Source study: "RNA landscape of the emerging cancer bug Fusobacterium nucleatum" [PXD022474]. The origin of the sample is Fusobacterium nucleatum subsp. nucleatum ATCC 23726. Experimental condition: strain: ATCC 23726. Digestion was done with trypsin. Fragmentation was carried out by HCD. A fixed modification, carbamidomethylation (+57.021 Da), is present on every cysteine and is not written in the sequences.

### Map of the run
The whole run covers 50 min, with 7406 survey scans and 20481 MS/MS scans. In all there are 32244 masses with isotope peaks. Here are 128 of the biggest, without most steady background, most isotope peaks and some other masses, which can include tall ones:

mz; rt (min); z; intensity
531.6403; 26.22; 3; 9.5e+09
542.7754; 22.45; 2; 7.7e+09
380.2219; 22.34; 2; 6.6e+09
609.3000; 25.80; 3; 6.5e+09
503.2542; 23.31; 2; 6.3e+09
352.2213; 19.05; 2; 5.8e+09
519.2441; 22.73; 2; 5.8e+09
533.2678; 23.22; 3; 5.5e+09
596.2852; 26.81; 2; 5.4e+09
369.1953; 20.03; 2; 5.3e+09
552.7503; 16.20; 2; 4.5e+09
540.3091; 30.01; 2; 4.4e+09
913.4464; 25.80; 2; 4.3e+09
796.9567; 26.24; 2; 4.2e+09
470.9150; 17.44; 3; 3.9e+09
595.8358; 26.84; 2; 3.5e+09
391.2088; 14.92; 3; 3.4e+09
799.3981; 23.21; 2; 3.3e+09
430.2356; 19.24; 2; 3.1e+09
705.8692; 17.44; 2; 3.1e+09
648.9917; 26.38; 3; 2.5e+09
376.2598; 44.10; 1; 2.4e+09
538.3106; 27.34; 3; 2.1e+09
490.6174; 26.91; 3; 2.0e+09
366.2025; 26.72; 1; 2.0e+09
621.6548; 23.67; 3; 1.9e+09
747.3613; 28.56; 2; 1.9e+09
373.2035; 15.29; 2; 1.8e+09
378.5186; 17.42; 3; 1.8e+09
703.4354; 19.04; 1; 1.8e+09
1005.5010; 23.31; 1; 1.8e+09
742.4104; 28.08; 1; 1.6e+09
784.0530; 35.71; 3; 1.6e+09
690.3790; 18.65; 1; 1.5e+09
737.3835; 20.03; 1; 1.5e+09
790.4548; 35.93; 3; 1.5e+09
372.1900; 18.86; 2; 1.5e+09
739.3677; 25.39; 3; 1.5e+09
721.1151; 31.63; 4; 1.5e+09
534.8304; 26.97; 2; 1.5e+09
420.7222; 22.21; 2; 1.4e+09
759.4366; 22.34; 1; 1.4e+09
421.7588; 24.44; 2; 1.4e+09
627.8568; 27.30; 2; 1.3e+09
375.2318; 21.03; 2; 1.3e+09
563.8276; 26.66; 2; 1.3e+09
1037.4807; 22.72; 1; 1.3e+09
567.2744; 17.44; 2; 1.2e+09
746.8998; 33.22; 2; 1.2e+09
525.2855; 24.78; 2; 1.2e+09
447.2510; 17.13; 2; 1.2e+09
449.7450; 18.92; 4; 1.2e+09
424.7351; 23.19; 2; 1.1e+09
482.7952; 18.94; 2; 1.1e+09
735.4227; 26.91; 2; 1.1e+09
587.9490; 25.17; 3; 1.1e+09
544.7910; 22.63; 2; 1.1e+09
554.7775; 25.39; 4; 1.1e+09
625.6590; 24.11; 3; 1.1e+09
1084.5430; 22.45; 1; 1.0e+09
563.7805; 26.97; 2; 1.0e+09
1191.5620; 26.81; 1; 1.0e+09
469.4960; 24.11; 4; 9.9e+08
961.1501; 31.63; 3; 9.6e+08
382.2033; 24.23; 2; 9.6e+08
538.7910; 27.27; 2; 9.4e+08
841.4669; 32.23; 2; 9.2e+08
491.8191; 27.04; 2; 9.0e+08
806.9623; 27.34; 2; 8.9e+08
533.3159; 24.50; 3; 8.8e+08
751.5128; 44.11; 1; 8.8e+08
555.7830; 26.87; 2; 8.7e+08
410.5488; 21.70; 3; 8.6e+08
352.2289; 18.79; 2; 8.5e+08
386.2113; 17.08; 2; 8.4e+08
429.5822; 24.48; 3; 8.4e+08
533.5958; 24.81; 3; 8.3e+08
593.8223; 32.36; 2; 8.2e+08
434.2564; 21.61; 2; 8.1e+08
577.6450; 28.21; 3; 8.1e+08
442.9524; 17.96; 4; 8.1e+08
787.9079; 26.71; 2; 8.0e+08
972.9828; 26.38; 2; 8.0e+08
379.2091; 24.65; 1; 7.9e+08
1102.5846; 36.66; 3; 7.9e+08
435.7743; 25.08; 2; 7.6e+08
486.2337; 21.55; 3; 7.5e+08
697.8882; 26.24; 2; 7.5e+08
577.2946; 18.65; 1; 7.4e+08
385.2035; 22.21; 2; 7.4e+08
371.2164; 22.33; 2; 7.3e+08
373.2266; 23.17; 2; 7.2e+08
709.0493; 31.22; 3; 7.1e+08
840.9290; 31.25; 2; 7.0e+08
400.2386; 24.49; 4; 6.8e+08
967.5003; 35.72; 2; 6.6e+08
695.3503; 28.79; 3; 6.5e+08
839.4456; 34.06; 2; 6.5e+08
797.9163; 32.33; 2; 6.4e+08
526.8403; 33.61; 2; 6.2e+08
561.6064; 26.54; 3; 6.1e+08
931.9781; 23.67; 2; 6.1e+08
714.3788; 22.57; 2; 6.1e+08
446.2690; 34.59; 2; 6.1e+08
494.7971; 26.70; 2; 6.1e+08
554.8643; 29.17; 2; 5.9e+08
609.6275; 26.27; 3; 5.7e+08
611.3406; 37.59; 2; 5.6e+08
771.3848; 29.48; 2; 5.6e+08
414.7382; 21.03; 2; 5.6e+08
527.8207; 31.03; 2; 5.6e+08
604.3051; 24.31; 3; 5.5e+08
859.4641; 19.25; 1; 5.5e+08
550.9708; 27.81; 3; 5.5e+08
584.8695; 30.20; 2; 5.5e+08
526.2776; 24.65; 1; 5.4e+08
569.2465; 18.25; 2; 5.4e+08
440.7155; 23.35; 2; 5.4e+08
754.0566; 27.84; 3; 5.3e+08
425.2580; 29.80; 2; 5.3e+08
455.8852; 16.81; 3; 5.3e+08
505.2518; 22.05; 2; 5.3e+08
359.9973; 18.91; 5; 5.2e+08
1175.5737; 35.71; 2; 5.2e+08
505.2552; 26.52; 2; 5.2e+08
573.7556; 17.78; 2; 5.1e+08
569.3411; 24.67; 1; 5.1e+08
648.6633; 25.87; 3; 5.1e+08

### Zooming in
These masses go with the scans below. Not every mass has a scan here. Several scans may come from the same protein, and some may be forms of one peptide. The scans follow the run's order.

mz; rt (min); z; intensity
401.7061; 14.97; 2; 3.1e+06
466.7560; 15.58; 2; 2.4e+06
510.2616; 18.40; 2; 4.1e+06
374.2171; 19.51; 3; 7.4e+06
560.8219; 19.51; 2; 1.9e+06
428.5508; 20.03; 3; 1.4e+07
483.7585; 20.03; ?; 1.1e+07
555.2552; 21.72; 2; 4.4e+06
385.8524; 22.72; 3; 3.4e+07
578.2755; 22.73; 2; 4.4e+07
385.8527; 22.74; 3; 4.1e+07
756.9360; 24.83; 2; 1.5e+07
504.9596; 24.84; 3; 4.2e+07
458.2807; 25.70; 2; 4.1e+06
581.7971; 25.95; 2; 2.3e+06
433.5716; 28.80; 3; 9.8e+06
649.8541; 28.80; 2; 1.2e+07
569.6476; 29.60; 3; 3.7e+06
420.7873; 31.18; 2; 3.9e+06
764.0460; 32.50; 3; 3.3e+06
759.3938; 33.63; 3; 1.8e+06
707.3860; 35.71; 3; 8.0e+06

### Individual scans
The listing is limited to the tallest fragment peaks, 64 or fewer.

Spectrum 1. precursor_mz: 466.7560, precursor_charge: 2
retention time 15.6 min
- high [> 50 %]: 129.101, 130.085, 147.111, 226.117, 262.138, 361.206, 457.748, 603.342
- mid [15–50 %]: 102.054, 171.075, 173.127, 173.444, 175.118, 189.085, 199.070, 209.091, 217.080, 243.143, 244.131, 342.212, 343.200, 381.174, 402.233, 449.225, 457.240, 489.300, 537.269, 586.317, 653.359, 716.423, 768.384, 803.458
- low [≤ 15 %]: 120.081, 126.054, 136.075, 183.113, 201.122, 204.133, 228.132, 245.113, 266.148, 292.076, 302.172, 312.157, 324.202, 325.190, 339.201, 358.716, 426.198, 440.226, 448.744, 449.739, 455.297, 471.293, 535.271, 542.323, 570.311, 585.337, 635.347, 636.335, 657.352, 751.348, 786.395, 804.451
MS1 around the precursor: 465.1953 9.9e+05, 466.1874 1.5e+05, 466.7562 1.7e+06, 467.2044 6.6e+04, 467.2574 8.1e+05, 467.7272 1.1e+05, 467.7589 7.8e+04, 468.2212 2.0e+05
Plausible peptides: {"ESLNKVDK": "almost certain"}
Source protein: Heptosyltransferase (HMPREF0397_0069, D5RA34)
Peak assignments: y1 (147.11); y2 (262.14); y3 (361.21); y4 (489.30); y5 (603.34); y5²⁺ (302.17); y6 (716.42); y6²⁺ (358.72); y7 (803.46); y7²⁺ (402.23); b2 (217.08); b7 (786.40); y1-H2O (129.10); y1-NH3 (130.09); y2-H2O (244.13); y2-NH3 (245.11); y4-H2O (471.29); y5-H2O (585.34); y5-NH3 (586.32); b2-H2O (199.07); b3-H2O (312.16); b4-H2O (426.20); b6-H2O (653.36); b7-H2O (768.38); a1 (102.05); a2 (189.09); parent-H2O²⁺ (457.75); SL-CO internal (173.13); SL-H2O internal (183.11); SL internal (201.12); LN internal (228.13); NK internal (243.14); NKV internal (342.21); LNKV internal (455.30); NKVD internal (457.24)

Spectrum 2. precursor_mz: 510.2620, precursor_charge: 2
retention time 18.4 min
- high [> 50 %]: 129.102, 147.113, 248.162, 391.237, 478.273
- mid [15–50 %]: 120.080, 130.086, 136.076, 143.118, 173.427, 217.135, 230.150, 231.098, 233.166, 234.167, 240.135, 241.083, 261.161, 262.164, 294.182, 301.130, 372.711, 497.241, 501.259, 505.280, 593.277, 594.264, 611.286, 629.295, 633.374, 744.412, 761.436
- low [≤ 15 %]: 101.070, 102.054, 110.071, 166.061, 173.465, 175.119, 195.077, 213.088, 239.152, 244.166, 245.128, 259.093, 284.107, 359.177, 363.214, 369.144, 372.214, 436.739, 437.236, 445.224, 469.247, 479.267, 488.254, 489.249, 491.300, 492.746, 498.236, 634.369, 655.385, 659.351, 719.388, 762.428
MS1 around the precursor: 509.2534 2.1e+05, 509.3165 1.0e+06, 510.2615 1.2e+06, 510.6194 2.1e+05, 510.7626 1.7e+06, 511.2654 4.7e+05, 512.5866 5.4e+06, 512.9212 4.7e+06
Plausible peptides: {"EEQKNPFK": "almost certain"}
Source protein: Heptosyltransferase (HMPREF0397_0069, D5RA34)
Peak assignments: y1 (147.11); y2 (294.18); y3 (391.24); y4 (505.28); y5 (633.37); y6 (761.44); b2 (259.09); b5 (629.30); y1-H2O (129.10); y1-NH3 (130.09); y4-NH3 (488.25); y6-NH3 (744.41); y6-NH3²⁺ (372.71); y7-H2O²⁺ (436.74); y7-NH3²⁺ (437.24); b2-H2O (241.08); b3-H2O (369.14); b4-H2O (497.24); b5-H2O (611.29); a1 (102.05); a2 (231.10); parent-H2O²⁺ (501.26); PF-CO internal (217.14); PF internal (245.13); immonium Q (101.07); immonium F (120.08)

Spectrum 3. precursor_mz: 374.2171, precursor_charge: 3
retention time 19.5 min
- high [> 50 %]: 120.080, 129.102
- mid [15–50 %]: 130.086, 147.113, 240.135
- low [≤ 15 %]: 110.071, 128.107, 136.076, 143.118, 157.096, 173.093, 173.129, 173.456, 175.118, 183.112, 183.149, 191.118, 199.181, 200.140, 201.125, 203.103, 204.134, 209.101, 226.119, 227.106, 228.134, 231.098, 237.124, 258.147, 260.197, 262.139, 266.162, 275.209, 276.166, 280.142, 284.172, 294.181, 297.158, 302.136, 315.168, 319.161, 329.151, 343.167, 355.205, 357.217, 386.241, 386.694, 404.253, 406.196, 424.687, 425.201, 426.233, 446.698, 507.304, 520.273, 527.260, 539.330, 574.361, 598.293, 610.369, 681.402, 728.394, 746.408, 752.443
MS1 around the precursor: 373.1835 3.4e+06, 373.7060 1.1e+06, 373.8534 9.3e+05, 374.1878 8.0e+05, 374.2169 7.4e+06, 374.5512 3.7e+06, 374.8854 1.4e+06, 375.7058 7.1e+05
Plausible peptides: {"FKVGDGIEKK": "almost certain"}
Source protein: a variant or close relative of Elongation factor Ts (tsf, Q8R600)
Peak assignments: y1 (147.11); y2 (275.21); y3 (404.25); y5 (574.36); y7 (746.41); y1-H2O (129.10); y1-NH3 (130.09); y3-H2O (386.24); y7-H2O (728.39); immonium F (120.08)

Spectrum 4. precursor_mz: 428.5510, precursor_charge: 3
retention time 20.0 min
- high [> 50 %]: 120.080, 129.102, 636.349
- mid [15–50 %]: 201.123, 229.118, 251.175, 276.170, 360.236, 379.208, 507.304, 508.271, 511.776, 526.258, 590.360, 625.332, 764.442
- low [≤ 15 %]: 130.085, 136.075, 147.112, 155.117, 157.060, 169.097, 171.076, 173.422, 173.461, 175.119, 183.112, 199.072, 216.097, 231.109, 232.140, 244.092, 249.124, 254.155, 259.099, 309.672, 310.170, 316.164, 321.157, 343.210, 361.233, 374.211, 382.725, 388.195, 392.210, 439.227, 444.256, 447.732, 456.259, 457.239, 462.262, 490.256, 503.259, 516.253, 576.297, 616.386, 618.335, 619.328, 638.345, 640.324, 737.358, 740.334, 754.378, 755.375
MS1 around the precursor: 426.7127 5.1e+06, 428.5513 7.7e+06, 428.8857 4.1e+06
Plausible peptides: {"NEEFKEFGRK": "almost certain"}
Source protein: Elongation factor Ts (tsf, Q8R600)
Peak assignments: y1 (147.11); y3 (360.24); y4 (507.30); y4²⁺ (254.16); y5 (636.35); y6 (764.44); y6²⁺ (382.73); y7²⁺ (456.26); b2 (244.09); y1-H2O (129.10); y1-NH3 (130.09); y3-NH3 (343.21); y5-H2O (618.34); y5-H2O²⁺ (309.67); y6-NH3²⁺ (374.21); y8-H2O²⁺ (511.78); y9-H2O²⁺ (576.30); a2 (216.10); immonium F (120.08)

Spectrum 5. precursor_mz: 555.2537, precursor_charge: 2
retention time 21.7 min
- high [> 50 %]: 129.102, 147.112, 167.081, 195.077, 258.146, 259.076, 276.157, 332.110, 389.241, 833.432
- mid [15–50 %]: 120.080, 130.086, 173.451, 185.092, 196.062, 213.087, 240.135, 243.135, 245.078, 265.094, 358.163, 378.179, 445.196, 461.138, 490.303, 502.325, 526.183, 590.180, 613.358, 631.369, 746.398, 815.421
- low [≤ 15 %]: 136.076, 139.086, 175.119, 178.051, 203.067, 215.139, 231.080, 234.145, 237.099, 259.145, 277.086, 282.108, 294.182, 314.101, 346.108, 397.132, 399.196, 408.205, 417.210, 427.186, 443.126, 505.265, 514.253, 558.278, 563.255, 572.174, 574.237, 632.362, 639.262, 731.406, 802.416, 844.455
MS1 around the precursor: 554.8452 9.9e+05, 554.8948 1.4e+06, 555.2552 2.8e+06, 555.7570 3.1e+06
Plausible peptides: {"EM(ox)SDELIEK": "almost certain"}
Source protein: Heptosyltransferase (HMPREF0397_0069, D5RA34)
Peak assignments: y1 (147.11); y2 (276.16); y3 (389.24); y4 (502.33); y5 (631.37); y6 (746.40); y7 (833.43); b2 (277.09); y1-H2O (129.10); y1-NH3 (130.09); y2-H2O (258.15); y5-H2O (613.36); y7-H2O (815.42); b2-CH4SO (213.09); b2-H2O (259.08); b3-H2O (346.11); b4-H2O (461.14); b5-H2O (590.18); SD internal (203.07); EL-CO internal (215.14); EL internal (243.14); DE internal (245.08); SDE-H2O internal (314.10); SDE internal (332.11); DEL internal (358.16); SDEL internal (445.20)

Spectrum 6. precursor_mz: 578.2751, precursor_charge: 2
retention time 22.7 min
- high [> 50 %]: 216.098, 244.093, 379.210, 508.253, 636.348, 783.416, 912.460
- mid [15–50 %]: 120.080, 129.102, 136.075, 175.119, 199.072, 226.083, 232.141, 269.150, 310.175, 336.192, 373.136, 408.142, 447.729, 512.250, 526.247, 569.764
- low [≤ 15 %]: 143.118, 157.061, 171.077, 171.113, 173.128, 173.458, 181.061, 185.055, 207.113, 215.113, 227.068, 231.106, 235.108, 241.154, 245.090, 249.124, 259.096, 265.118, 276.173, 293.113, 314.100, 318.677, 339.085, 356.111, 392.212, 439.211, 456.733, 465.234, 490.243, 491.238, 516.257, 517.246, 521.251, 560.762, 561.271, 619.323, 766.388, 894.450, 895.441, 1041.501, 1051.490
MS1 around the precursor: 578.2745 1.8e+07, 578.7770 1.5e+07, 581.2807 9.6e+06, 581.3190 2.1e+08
Compared with scan 4, the neutral mass is about 128.10 Da lighter. The peaks in common include scan 4's b2. Moved by the same mass, divided by the ion's charge: scan 4's y3 to 232.14 (y2 here), y4 to 379.21 (y3 here), y5 to 508.25 (y4 here), y6 to 636.35 (y5 here), y6²⁺ to 318.68 (y5²⁺ here).
Plausible peptides: {"NEEFKEFGR": "almost certain"}
Source protein: Elongation factor Ts (tsf, Q8R600)
Peak assignments: y1 (175.12); y2 (232.14); y3 (379.21); y4 (508.25); y5 (636.35); y5²⁺ (318.68); y6 (783.42); y6²⁺ (392.21); y7 (912.46); y7²⁺ (456.73); y8 (1041.50); y8²⁺ (521.25); b2 (244.09); b3 (373.14); y2-NH3 (215.11); y4-H2O (490.24); y5-NH3 (619.32); y6-NH3 (766.39); y7-H2O (894.45); y7-NH3 (895.44); y7-H2O²⁺ (447.73); y8-H2O²⁺ (512.25); b2-H2O (226.08); b2-NH3 (227.07); b3-NH3 (356.11); a2 (216.10); parent-NH3²⁺ (569.76); FK internal (276.17); immonium F (120.08)

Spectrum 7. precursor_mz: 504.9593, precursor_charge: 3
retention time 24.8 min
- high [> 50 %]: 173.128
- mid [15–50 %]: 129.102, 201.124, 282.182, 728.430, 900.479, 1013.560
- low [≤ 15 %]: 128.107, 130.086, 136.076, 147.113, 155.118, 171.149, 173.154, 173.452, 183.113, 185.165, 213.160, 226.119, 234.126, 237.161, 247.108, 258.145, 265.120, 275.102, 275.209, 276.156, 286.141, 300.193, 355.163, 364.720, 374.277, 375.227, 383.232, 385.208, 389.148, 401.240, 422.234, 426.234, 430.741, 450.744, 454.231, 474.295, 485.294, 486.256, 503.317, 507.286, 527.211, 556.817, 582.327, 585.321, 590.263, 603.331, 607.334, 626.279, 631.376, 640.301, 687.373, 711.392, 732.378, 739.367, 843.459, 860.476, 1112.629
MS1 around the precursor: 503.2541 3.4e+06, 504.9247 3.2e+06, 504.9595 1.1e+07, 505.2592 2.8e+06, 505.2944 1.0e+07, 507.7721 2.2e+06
Plausible peptides: {"TVVTVLGDPQEVKK": "almost certain"}
Source protein: glutamate formimidoyltransferase (ftcD, D5RBK0)
Peak assignments: y1 (147.11); y2 (275.21); y3 (374.28); y4 (503.32); y5 (631.38); y6 (728.43); y6²⁺ (364.72); y7 (843.46); y7²⁺ (422.23); y8 (900.48); y8²⁺ (450.74); y9 (1013.56); y9²⁺ (507.29); y10 (1112.63); y10²⁺ (556.82); y11²⁺ (607.33); b2 (201.12); b3 (300.19); b4 (401.24); y1-H2O (129.10); y1-NH3 (130.09); b2-H2O (183.11); b3-H2O (282.18); b4-H2O (383.23); a2 (173.13); VL-CO internal (185.17); VL internal (213.16); PQ internal (226.12); LGD internal (286.14); PQE internal (355.16); VLGD internal (385.21); PQEV internal (454.23); PQEVK internal (582.33)

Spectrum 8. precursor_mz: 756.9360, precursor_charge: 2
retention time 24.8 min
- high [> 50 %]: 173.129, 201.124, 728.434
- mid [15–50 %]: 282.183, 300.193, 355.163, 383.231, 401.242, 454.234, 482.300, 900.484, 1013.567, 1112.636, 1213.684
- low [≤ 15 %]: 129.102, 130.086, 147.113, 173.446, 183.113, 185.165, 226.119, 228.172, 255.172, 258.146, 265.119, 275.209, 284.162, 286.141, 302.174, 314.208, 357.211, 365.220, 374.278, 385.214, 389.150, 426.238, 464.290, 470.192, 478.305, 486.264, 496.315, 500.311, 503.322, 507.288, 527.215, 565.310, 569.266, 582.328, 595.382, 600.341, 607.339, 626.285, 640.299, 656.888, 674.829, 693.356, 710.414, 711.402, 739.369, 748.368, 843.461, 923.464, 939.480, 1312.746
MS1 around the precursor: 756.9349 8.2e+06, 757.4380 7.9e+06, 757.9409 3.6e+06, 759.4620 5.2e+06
Same neutral mass as scan 7, in a different charge state and at about the same time. Recurring here: scan 7's y3, y4, y6, y7, y8, y9, y9²⁺ and y10.
Plausible peptides: {"TVVTVLGDPQEVKK": "almost certain"}
Source protein: glutamate formimidoyltransferase (ftcD, D5RBK0)
Peak assignments: y1 (147.11); y2 (275.21); y3 (374.28); y4 (503.32); y6 (728.43); y7 (843.46); y8 (900.48); y9 (1013.57); y9²⁺ (507.29); y10 (1112.64); y11 (1213.68); y12 (1312.75); b2 (201.12); b3 (300.19); b4 (401.24); b5 (500.31); y1-H2O (129.10); y1-NH3 (130.09); y6-NH3 (711.40); b2-H2O (183.11); b3-H2O (282.18); b4-H2O (383.23); b5-H2O (482.30); b6-H2O (595.38); a2 (173.13); PQ internal (226.12); VK internal (228.17); LGD internal (286.14); TVL internal (314.21); PQE internal (355.16); PQEV internal (454.23); DPQE internal (470.19); PQEVK internal (582.33)

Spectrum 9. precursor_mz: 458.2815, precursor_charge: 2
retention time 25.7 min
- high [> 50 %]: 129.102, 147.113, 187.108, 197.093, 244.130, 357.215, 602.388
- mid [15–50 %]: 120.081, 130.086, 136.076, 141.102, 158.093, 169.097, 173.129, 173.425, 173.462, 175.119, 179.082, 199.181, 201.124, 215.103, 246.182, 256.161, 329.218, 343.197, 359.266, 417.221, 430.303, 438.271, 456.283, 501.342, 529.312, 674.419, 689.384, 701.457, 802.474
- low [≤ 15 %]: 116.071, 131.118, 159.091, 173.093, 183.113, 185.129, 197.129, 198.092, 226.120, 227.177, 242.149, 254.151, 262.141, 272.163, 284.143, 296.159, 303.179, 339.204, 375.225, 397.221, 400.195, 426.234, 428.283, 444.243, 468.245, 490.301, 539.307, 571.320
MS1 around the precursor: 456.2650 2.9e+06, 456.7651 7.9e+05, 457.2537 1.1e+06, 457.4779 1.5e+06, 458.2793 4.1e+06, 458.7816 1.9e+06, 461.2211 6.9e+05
Plausible peptides: {"(ac)-ATVTAALVK": "almost certain"}
Source protein: Elongation factor Ts (tsf, Q8R600)
Peak assignments: y1 (147.11); y2 (246.18); y3 (359.27); y4 (430.30); y5 (501.34); y6 (602.39); y7 (701.46); b2 (215.10); y1-H2O (129.10); y1-NH3 (130.09); b2-H2O (197.09); b3-H2O (296.16); b5-H2O (468.25); a2 (187.11); TAA-H2O internal (226.12); TAA internal (244.13); VTA-H2O internal (254.15); VTA internal (272.16); VTAA internal (343.20); TAAL internal (357.22)

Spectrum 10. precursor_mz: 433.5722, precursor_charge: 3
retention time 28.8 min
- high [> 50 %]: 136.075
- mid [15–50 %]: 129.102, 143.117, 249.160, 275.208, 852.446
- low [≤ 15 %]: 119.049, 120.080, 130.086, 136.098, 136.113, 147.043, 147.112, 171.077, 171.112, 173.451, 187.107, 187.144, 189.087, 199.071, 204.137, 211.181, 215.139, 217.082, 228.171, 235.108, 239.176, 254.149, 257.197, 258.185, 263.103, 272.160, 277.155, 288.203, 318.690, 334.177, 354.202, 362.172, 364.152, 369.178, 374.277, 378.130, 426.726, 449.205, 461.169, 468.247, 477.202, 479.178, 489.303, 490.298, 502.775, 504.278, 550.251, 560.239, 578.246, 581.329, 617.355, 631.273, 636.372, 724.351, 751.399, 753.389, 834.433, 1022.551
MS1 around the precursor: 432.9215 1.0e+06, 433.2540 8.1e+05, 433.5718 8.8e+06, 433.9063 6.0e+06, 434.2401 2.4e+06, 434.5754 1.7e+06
Plausible peptides: {"YLGLTDFDVKK": "almost certain"}
Source protein: glutamate formimidoyltransferase (ftcD, D5RBK0)
Peak assignments: y1 (147.11); y2 (275.21); y3 (374.28); y4 (489.30); y5 (636.37); y5²⁺ (318.69); y6 (751.40); y7 (852.45); y7²⁺ (426.73); y9 (1022.55); b2 (277.16); b3 (334.18); y1-H2O (129.10); y1-NH3 (130.09); y2-H2O (257.20); y7-H2O (834.43); y9-H2O²⁺ (502.78); a2 (249.16); LG-CO internal (143.12); LG internal (171.11); LT-CO internal (187.14); TD-CO internal (189.09); TD-H2O internal (199.07); LT internal (215.14); TD internal (217.08); VK internal (228.17); DF-CO internal (235.11); GLT-H2O internal (254.15); DF internal (263.10); GLT internal (272.16); FDV internal (362.17); TDF internal (364.15); DFD internal (378.13); DFDV internal (477.20); TDFD internal (479.18); immonium F (120.08); immonium Y (136.08)

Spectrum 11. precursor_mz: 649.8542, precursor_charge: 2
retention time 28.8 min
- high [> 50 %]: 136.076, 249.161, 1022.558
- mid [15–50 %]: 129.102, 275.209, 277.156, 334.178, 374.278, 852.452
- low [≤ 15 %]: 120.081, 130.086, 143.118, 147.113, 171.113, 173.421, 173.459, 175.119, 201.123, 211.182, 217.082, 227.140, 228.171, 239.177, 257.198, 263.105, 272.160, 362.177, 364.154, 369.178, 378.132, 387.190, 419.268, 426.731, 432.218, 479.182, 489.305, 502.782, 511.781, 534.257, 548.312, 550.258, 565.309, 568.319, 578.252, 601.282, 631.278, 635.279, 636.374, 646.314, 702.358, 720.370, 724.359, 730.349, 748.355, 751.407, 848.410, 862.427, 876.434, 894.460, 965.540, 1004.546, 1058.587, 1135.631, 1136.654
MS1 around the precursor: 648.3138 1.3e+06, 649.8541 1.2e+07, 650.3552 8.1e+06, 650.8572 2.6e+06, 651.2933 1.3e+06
Same neutral mass as scan 10, at another charge and at about the same time. Recurring here: that scan's y2, y3, y4, y5, y6, y7, y7²⁺ and y9.
Plausible peptides: {"YLGLTDFDVKK": "almost certain"}
Source protein: glutamate formimidoyltransferase (ftcD, D5RBK0)
Peak assignments: y1 (147.11); y2 (275.21); y3 (374.28); y4 (489.31); y5 (636.37); y6 (751.41); y7 (852.45); y7²⁺ (426.73); y8 (965.54); y9 (1022.56); y9²⁺ (511.78); y10 (1135.63); y10²⁺ (568.32); b2 (277.16); b3 (334.18); b5 (548.31); y1-H2O (129.10); y1-NH3 (130.09); y2-H2O (257.20); y9-H2O (1004.55); y9-H2O²⁺ (502.78); a2 (249.16); LG-CO internal (143.12); LG internal (171.11); TD internal (217.08); VK internal (228.17); DF internal (263.11); GLT internal (272.16); TDF internal (364.15); DFD internal (378.13); GLTD internal (387.19); TDFD internal (479.18); immonium F (120.08); immonium Y (136.08)

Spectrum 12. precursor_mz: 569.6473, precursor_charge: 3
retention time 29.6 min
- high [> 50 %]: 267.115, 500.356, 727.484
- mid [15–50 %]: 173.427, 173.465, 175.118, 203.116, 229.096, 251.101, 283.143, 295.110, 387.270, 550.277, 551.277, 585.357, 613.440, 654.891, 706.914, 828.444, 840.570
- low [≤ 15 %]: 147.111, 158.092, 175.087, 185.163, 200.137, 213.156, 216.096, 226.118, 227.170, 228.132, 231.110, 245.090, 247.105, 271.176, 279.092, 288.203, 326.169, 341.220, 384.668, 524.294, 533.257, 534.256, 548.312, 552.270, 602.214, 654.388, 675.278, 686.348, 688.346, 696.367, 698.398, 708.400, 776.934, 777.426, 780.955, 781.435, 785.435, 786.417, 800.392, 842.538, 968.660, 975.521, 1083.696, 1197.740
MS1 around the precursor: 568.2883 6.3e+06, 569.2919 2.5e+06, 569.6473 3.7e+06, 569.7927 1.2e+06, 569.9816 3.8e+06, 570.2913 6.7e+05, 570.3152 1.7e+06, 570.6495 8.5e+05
Plausible peptides: {"M(ox)FSQNDKINILVIR": "almost certain"}
Source protein: Heptosyltransferase (HMPREF0397_0069, D5RA34)
Peak assignments: y1 (175.12); y2 (288.20); y3 (387.27); y4 (500.36); y5 (613.44); y6 (727.48); y7 (840.57); y8 (968.66); y9 (1083.70); y10 (1197.74); y12²⁺ (706.91); b2 (295.11); y1-NH3 (158.09); y2-NH3 (271.18); y11-H2O²⁺ (654.39); y11-NH3²⁺ (654.89); y12-NH3²⁺ (698.40); b6-CH4SO (675.28); a2 (267.12); parent-CH4SO³⁺ (548.31); SQ internal (216.10); IN internal (228.13); INI internal (341.22)

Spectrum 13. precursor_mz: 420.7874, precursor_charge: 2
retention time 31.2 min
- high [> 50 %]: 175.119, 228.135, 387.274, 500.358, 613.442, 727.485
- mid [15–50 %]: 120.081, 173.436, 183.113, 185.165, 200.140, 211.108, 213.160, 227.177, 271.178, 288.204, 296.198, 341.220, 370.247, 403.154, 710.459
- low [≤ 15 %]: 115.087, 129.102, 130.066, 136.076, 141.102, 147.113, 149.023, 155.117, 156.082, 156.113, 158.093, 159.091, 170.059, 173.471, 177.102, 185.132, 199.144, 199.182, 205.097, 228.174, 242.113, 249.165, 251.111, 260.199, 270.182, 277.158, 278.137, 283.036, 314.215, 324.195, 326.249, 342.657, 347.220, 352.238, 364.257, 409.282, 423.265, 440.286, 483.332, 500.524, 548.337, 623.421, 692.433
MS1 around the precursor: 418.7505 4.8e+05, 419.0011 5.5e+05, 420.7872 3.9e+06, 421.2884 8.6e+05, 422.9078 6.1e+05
Relative to scan 12, this peptide measures about 866.36 Da lighter. Shared peaks include that scan's y1, y2, y3, y4, y5 and y6.
Plausible peptides: {"INILVIR": "almost certain"}
Source protein: Heptosyltransferase (HMPREF0397_0069, D5RA34)
Peak assignments: y1 (175.12); y2 (288.20); y3 (387.27); y4 (500.36); y5 (613.44); y6 (727.49); b2 (228.14); b3 (341.22); y1-NH3 (158.09); y2-NH3 (271.18); y3-NH3 (370.25); y4-NH3 (483.33); y6-NH3 (710.46); b2-NH3 (211.11); b3-NH3 (324.20); a2 (200.14); LV-CO internal (185.17); IL-CO internal (199.18); LV internal (213.16); IL internal (227.18); NILV internal (440.29)

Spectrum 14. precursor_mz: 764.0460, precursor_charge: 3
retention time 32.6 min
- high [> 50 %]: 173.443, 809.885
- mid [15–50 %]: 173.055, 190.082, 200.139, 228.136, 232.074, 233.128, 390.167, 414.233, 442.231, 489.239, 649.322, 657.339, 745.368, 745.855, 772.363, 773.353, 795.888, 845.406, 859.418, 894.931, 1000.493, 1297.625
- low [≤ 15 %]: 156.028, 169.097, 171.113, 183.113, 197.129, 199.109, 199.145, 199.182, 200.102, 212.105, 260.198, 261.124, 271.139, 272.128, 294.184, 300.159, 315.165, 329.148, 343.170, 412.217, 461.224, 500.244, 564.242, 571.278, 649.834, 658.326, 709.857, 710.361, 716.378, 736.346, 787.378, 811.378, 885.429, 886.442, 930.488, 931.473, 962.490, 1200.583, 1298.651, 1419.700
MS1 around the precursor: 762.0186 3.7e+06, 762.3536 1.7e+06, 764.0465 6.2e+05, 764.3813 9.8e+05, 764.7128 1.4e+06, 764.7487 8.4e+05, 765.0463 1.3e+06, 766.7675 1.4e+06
Plausible peptides: {"VGDGIEKKEEDFAAEVAAQING": "almost certain"}
Source protein: a variant or close relative of Elongation factor Ts (tsf, Q8R600)
Peak assignments: y2 (190.08); b3 (272.13); b4 (329.15); b5 (442.23); b6 (571.28); b8²⁺ (414.23); b11 (1200.58); b13²⁺ (709.86); b14²⁺ (745.37); b15²⁺ (809.89); b16²⁺ (859.42); b17²⁺ (894.93); y2-NH3 (173.06); y15-H2O²⁺ (787.38); b14-H2O²⁺ (736.35); b17-NH3²⁺ (886.44); GIE internal (300.16); b13²⁺+i (710.36)

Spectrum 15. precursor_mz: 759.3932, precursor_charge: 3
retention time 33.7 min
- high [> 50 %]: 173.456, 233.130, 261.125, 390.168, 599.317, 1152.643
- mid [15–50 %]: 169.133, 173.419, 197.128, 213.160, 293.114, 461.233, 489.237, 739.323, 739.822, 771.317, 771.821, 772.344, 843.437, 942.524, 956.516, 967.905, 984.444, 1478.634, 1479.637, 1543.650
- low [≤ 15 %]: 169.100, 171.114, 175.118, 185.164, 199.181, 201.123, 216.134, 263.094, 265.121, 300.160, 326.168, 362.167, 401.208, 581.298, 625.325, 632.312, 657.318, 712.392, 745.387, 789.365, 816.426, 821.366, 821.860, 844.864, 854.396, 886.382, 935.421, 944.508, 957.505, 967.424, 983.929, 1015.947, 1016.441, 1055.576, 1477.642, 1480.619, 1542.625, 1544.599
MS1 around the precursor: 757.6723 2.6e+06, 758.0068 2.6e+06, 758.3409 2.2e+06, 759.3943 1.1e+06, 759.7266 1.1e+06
Plausible peptides: {"M(ox)LETGVDFSKPVIAFSIYSR": "highly likely"}
Source protein: Heptosyltransferase (HMPREF0397_0069, D5RA34)
Peak assignments: y1 (175.12); y5 (625.33); y7 (843.44); y8 (956.52); y9 (1055.58); y10 (1152.64); b2 (261.13); b3 (390.17); b2-CH4SO (197.13); b3-CH4SO (326.17); a2 (233.13); VDF internal (362.17)

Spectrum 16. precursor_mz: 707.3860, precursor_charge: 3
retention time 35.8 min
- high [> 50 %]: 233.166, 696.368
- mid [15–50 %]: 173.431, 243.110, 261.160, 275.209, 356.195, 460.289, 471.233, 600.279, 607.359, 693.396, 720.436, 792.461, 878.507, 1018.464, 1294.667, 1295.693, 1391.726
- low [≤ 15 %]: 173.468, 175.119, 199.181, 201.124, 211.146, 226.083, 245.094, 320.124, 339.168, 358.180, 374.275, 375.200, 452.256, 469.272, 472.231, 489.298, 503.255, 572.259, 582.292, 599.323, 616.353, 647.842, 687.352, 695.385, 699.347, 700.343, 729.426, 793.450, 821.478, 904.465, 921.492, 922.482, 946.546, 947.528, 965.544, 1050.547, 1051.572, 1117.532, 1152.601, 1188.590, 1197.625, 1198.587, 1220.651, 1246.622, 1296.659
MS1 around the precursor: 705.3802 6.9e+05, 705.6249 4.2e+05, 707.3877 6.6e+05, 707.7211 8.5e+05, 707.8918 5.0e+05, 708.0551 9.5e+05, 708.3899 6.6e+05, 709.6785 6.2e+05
Plausible peptides: {"FLNQLLPPFEEVGFDVKK": "almost certain"}
Source protein: Heptosyltransferase (HMPREF0397_0069, D5RA34)
Peak assignments: y2 (275.21); y3 (374.28); y4 (489.30); y6 (693.40); y7 (792.46); y8 (921.49); y9 (1050.55); y10 (1197.63); y10²⁺ (599.32); y11 (1294.67); y11²⁺ (647.84); y12 (1391.73); y12²⁺ (696.37); b2 (261.16); b3 (375.20); b4 (503.26); b5 (616.35); b6 (729.43); y8-NH3 (904.47); y8-H2O²⁺ (452.26); y12-H2O²⁺ (687.35); b3-NH3 (358.18); a2 (233.17); LP internal (211.15); NQ internal (243.11); GFD internal (320.12); LNQ internal (356.20)

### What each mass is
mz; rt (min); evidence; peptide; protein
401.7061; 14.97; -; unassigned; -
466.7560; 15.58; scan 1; ESLNKVDK; Heptosyltransferase (D5RA34)
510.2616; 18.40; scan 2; EEQKNPFK; Heptosyltransferase (D5RA34)
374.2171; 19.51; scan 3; FKVGDGIEKK; a variant or close relative of tsf
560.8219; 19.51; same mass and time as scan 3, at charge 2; FKVGDGIEKK; a variant or close relative of tsf
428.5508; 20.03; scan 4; NEEFKEFGRK; tsf
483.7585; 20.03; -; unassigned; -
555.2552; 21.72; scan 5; EM(ox)SDELIEK; Heptosyltransferase (D5RA34)
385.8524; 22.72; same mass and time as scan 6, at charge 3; NEEFKEFGR; tsf
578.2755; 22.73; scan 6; NEEFKEFGR; tsf
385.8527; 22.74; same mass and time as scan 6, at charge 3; NEEFKEFGR; tsf
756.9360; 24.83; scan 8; TVVTVLGDPQEVKK; ftcD
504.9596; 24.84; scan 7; TVVTVLGDPQEVKK; ftcD
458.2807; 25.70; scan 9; (ac)-ATVTAALVK; tsf
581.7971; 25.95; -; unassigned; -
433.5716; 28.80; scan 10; YLGLTDFDVKK; ftcD
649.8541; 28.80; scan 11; YLGLTDFDVKK; ftcD
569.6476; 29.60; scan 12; M(ox)FSQNDKINILVIR; Heptosyltransferase (D5RA34)
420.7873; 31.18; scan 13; INILVIR; Heptosyltransferase (D5RA34)
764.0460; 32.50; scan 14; VGDGIEKKEEDFAAEVAAQING; a variant or close relative of tsf
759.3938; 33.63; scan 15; M(ox)LETGVDFSKPVIAFSIYSR; Heptosyltransferase (D5RA34)
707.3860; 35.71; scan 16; FLNQLLPPFEEVGFDVKK; Heptosyltransferase (D5RA34)

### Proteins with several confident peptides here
- Scans 1, 2, 5, 12, 13, 15 and 16: 7 peptides of Heptosyltransferase (HMPREF0397_0069, D5RA34). These scans cover residues 1-14, 67-74, 132-157, 177-196 and 346-354 of its 358 residues.
- Scans 3, 4, 6, 9 and 14: 5 peptides of Elongation factor Ts (tsf, Q8R600) or of its close relatives.
- Scans 7, 8, 10 and 11: 2 peptides of glutamate formimidoyltransferase (ftcD, D5RBK0). These scans cover residues 47-60 and 305-315 of its 321 residues.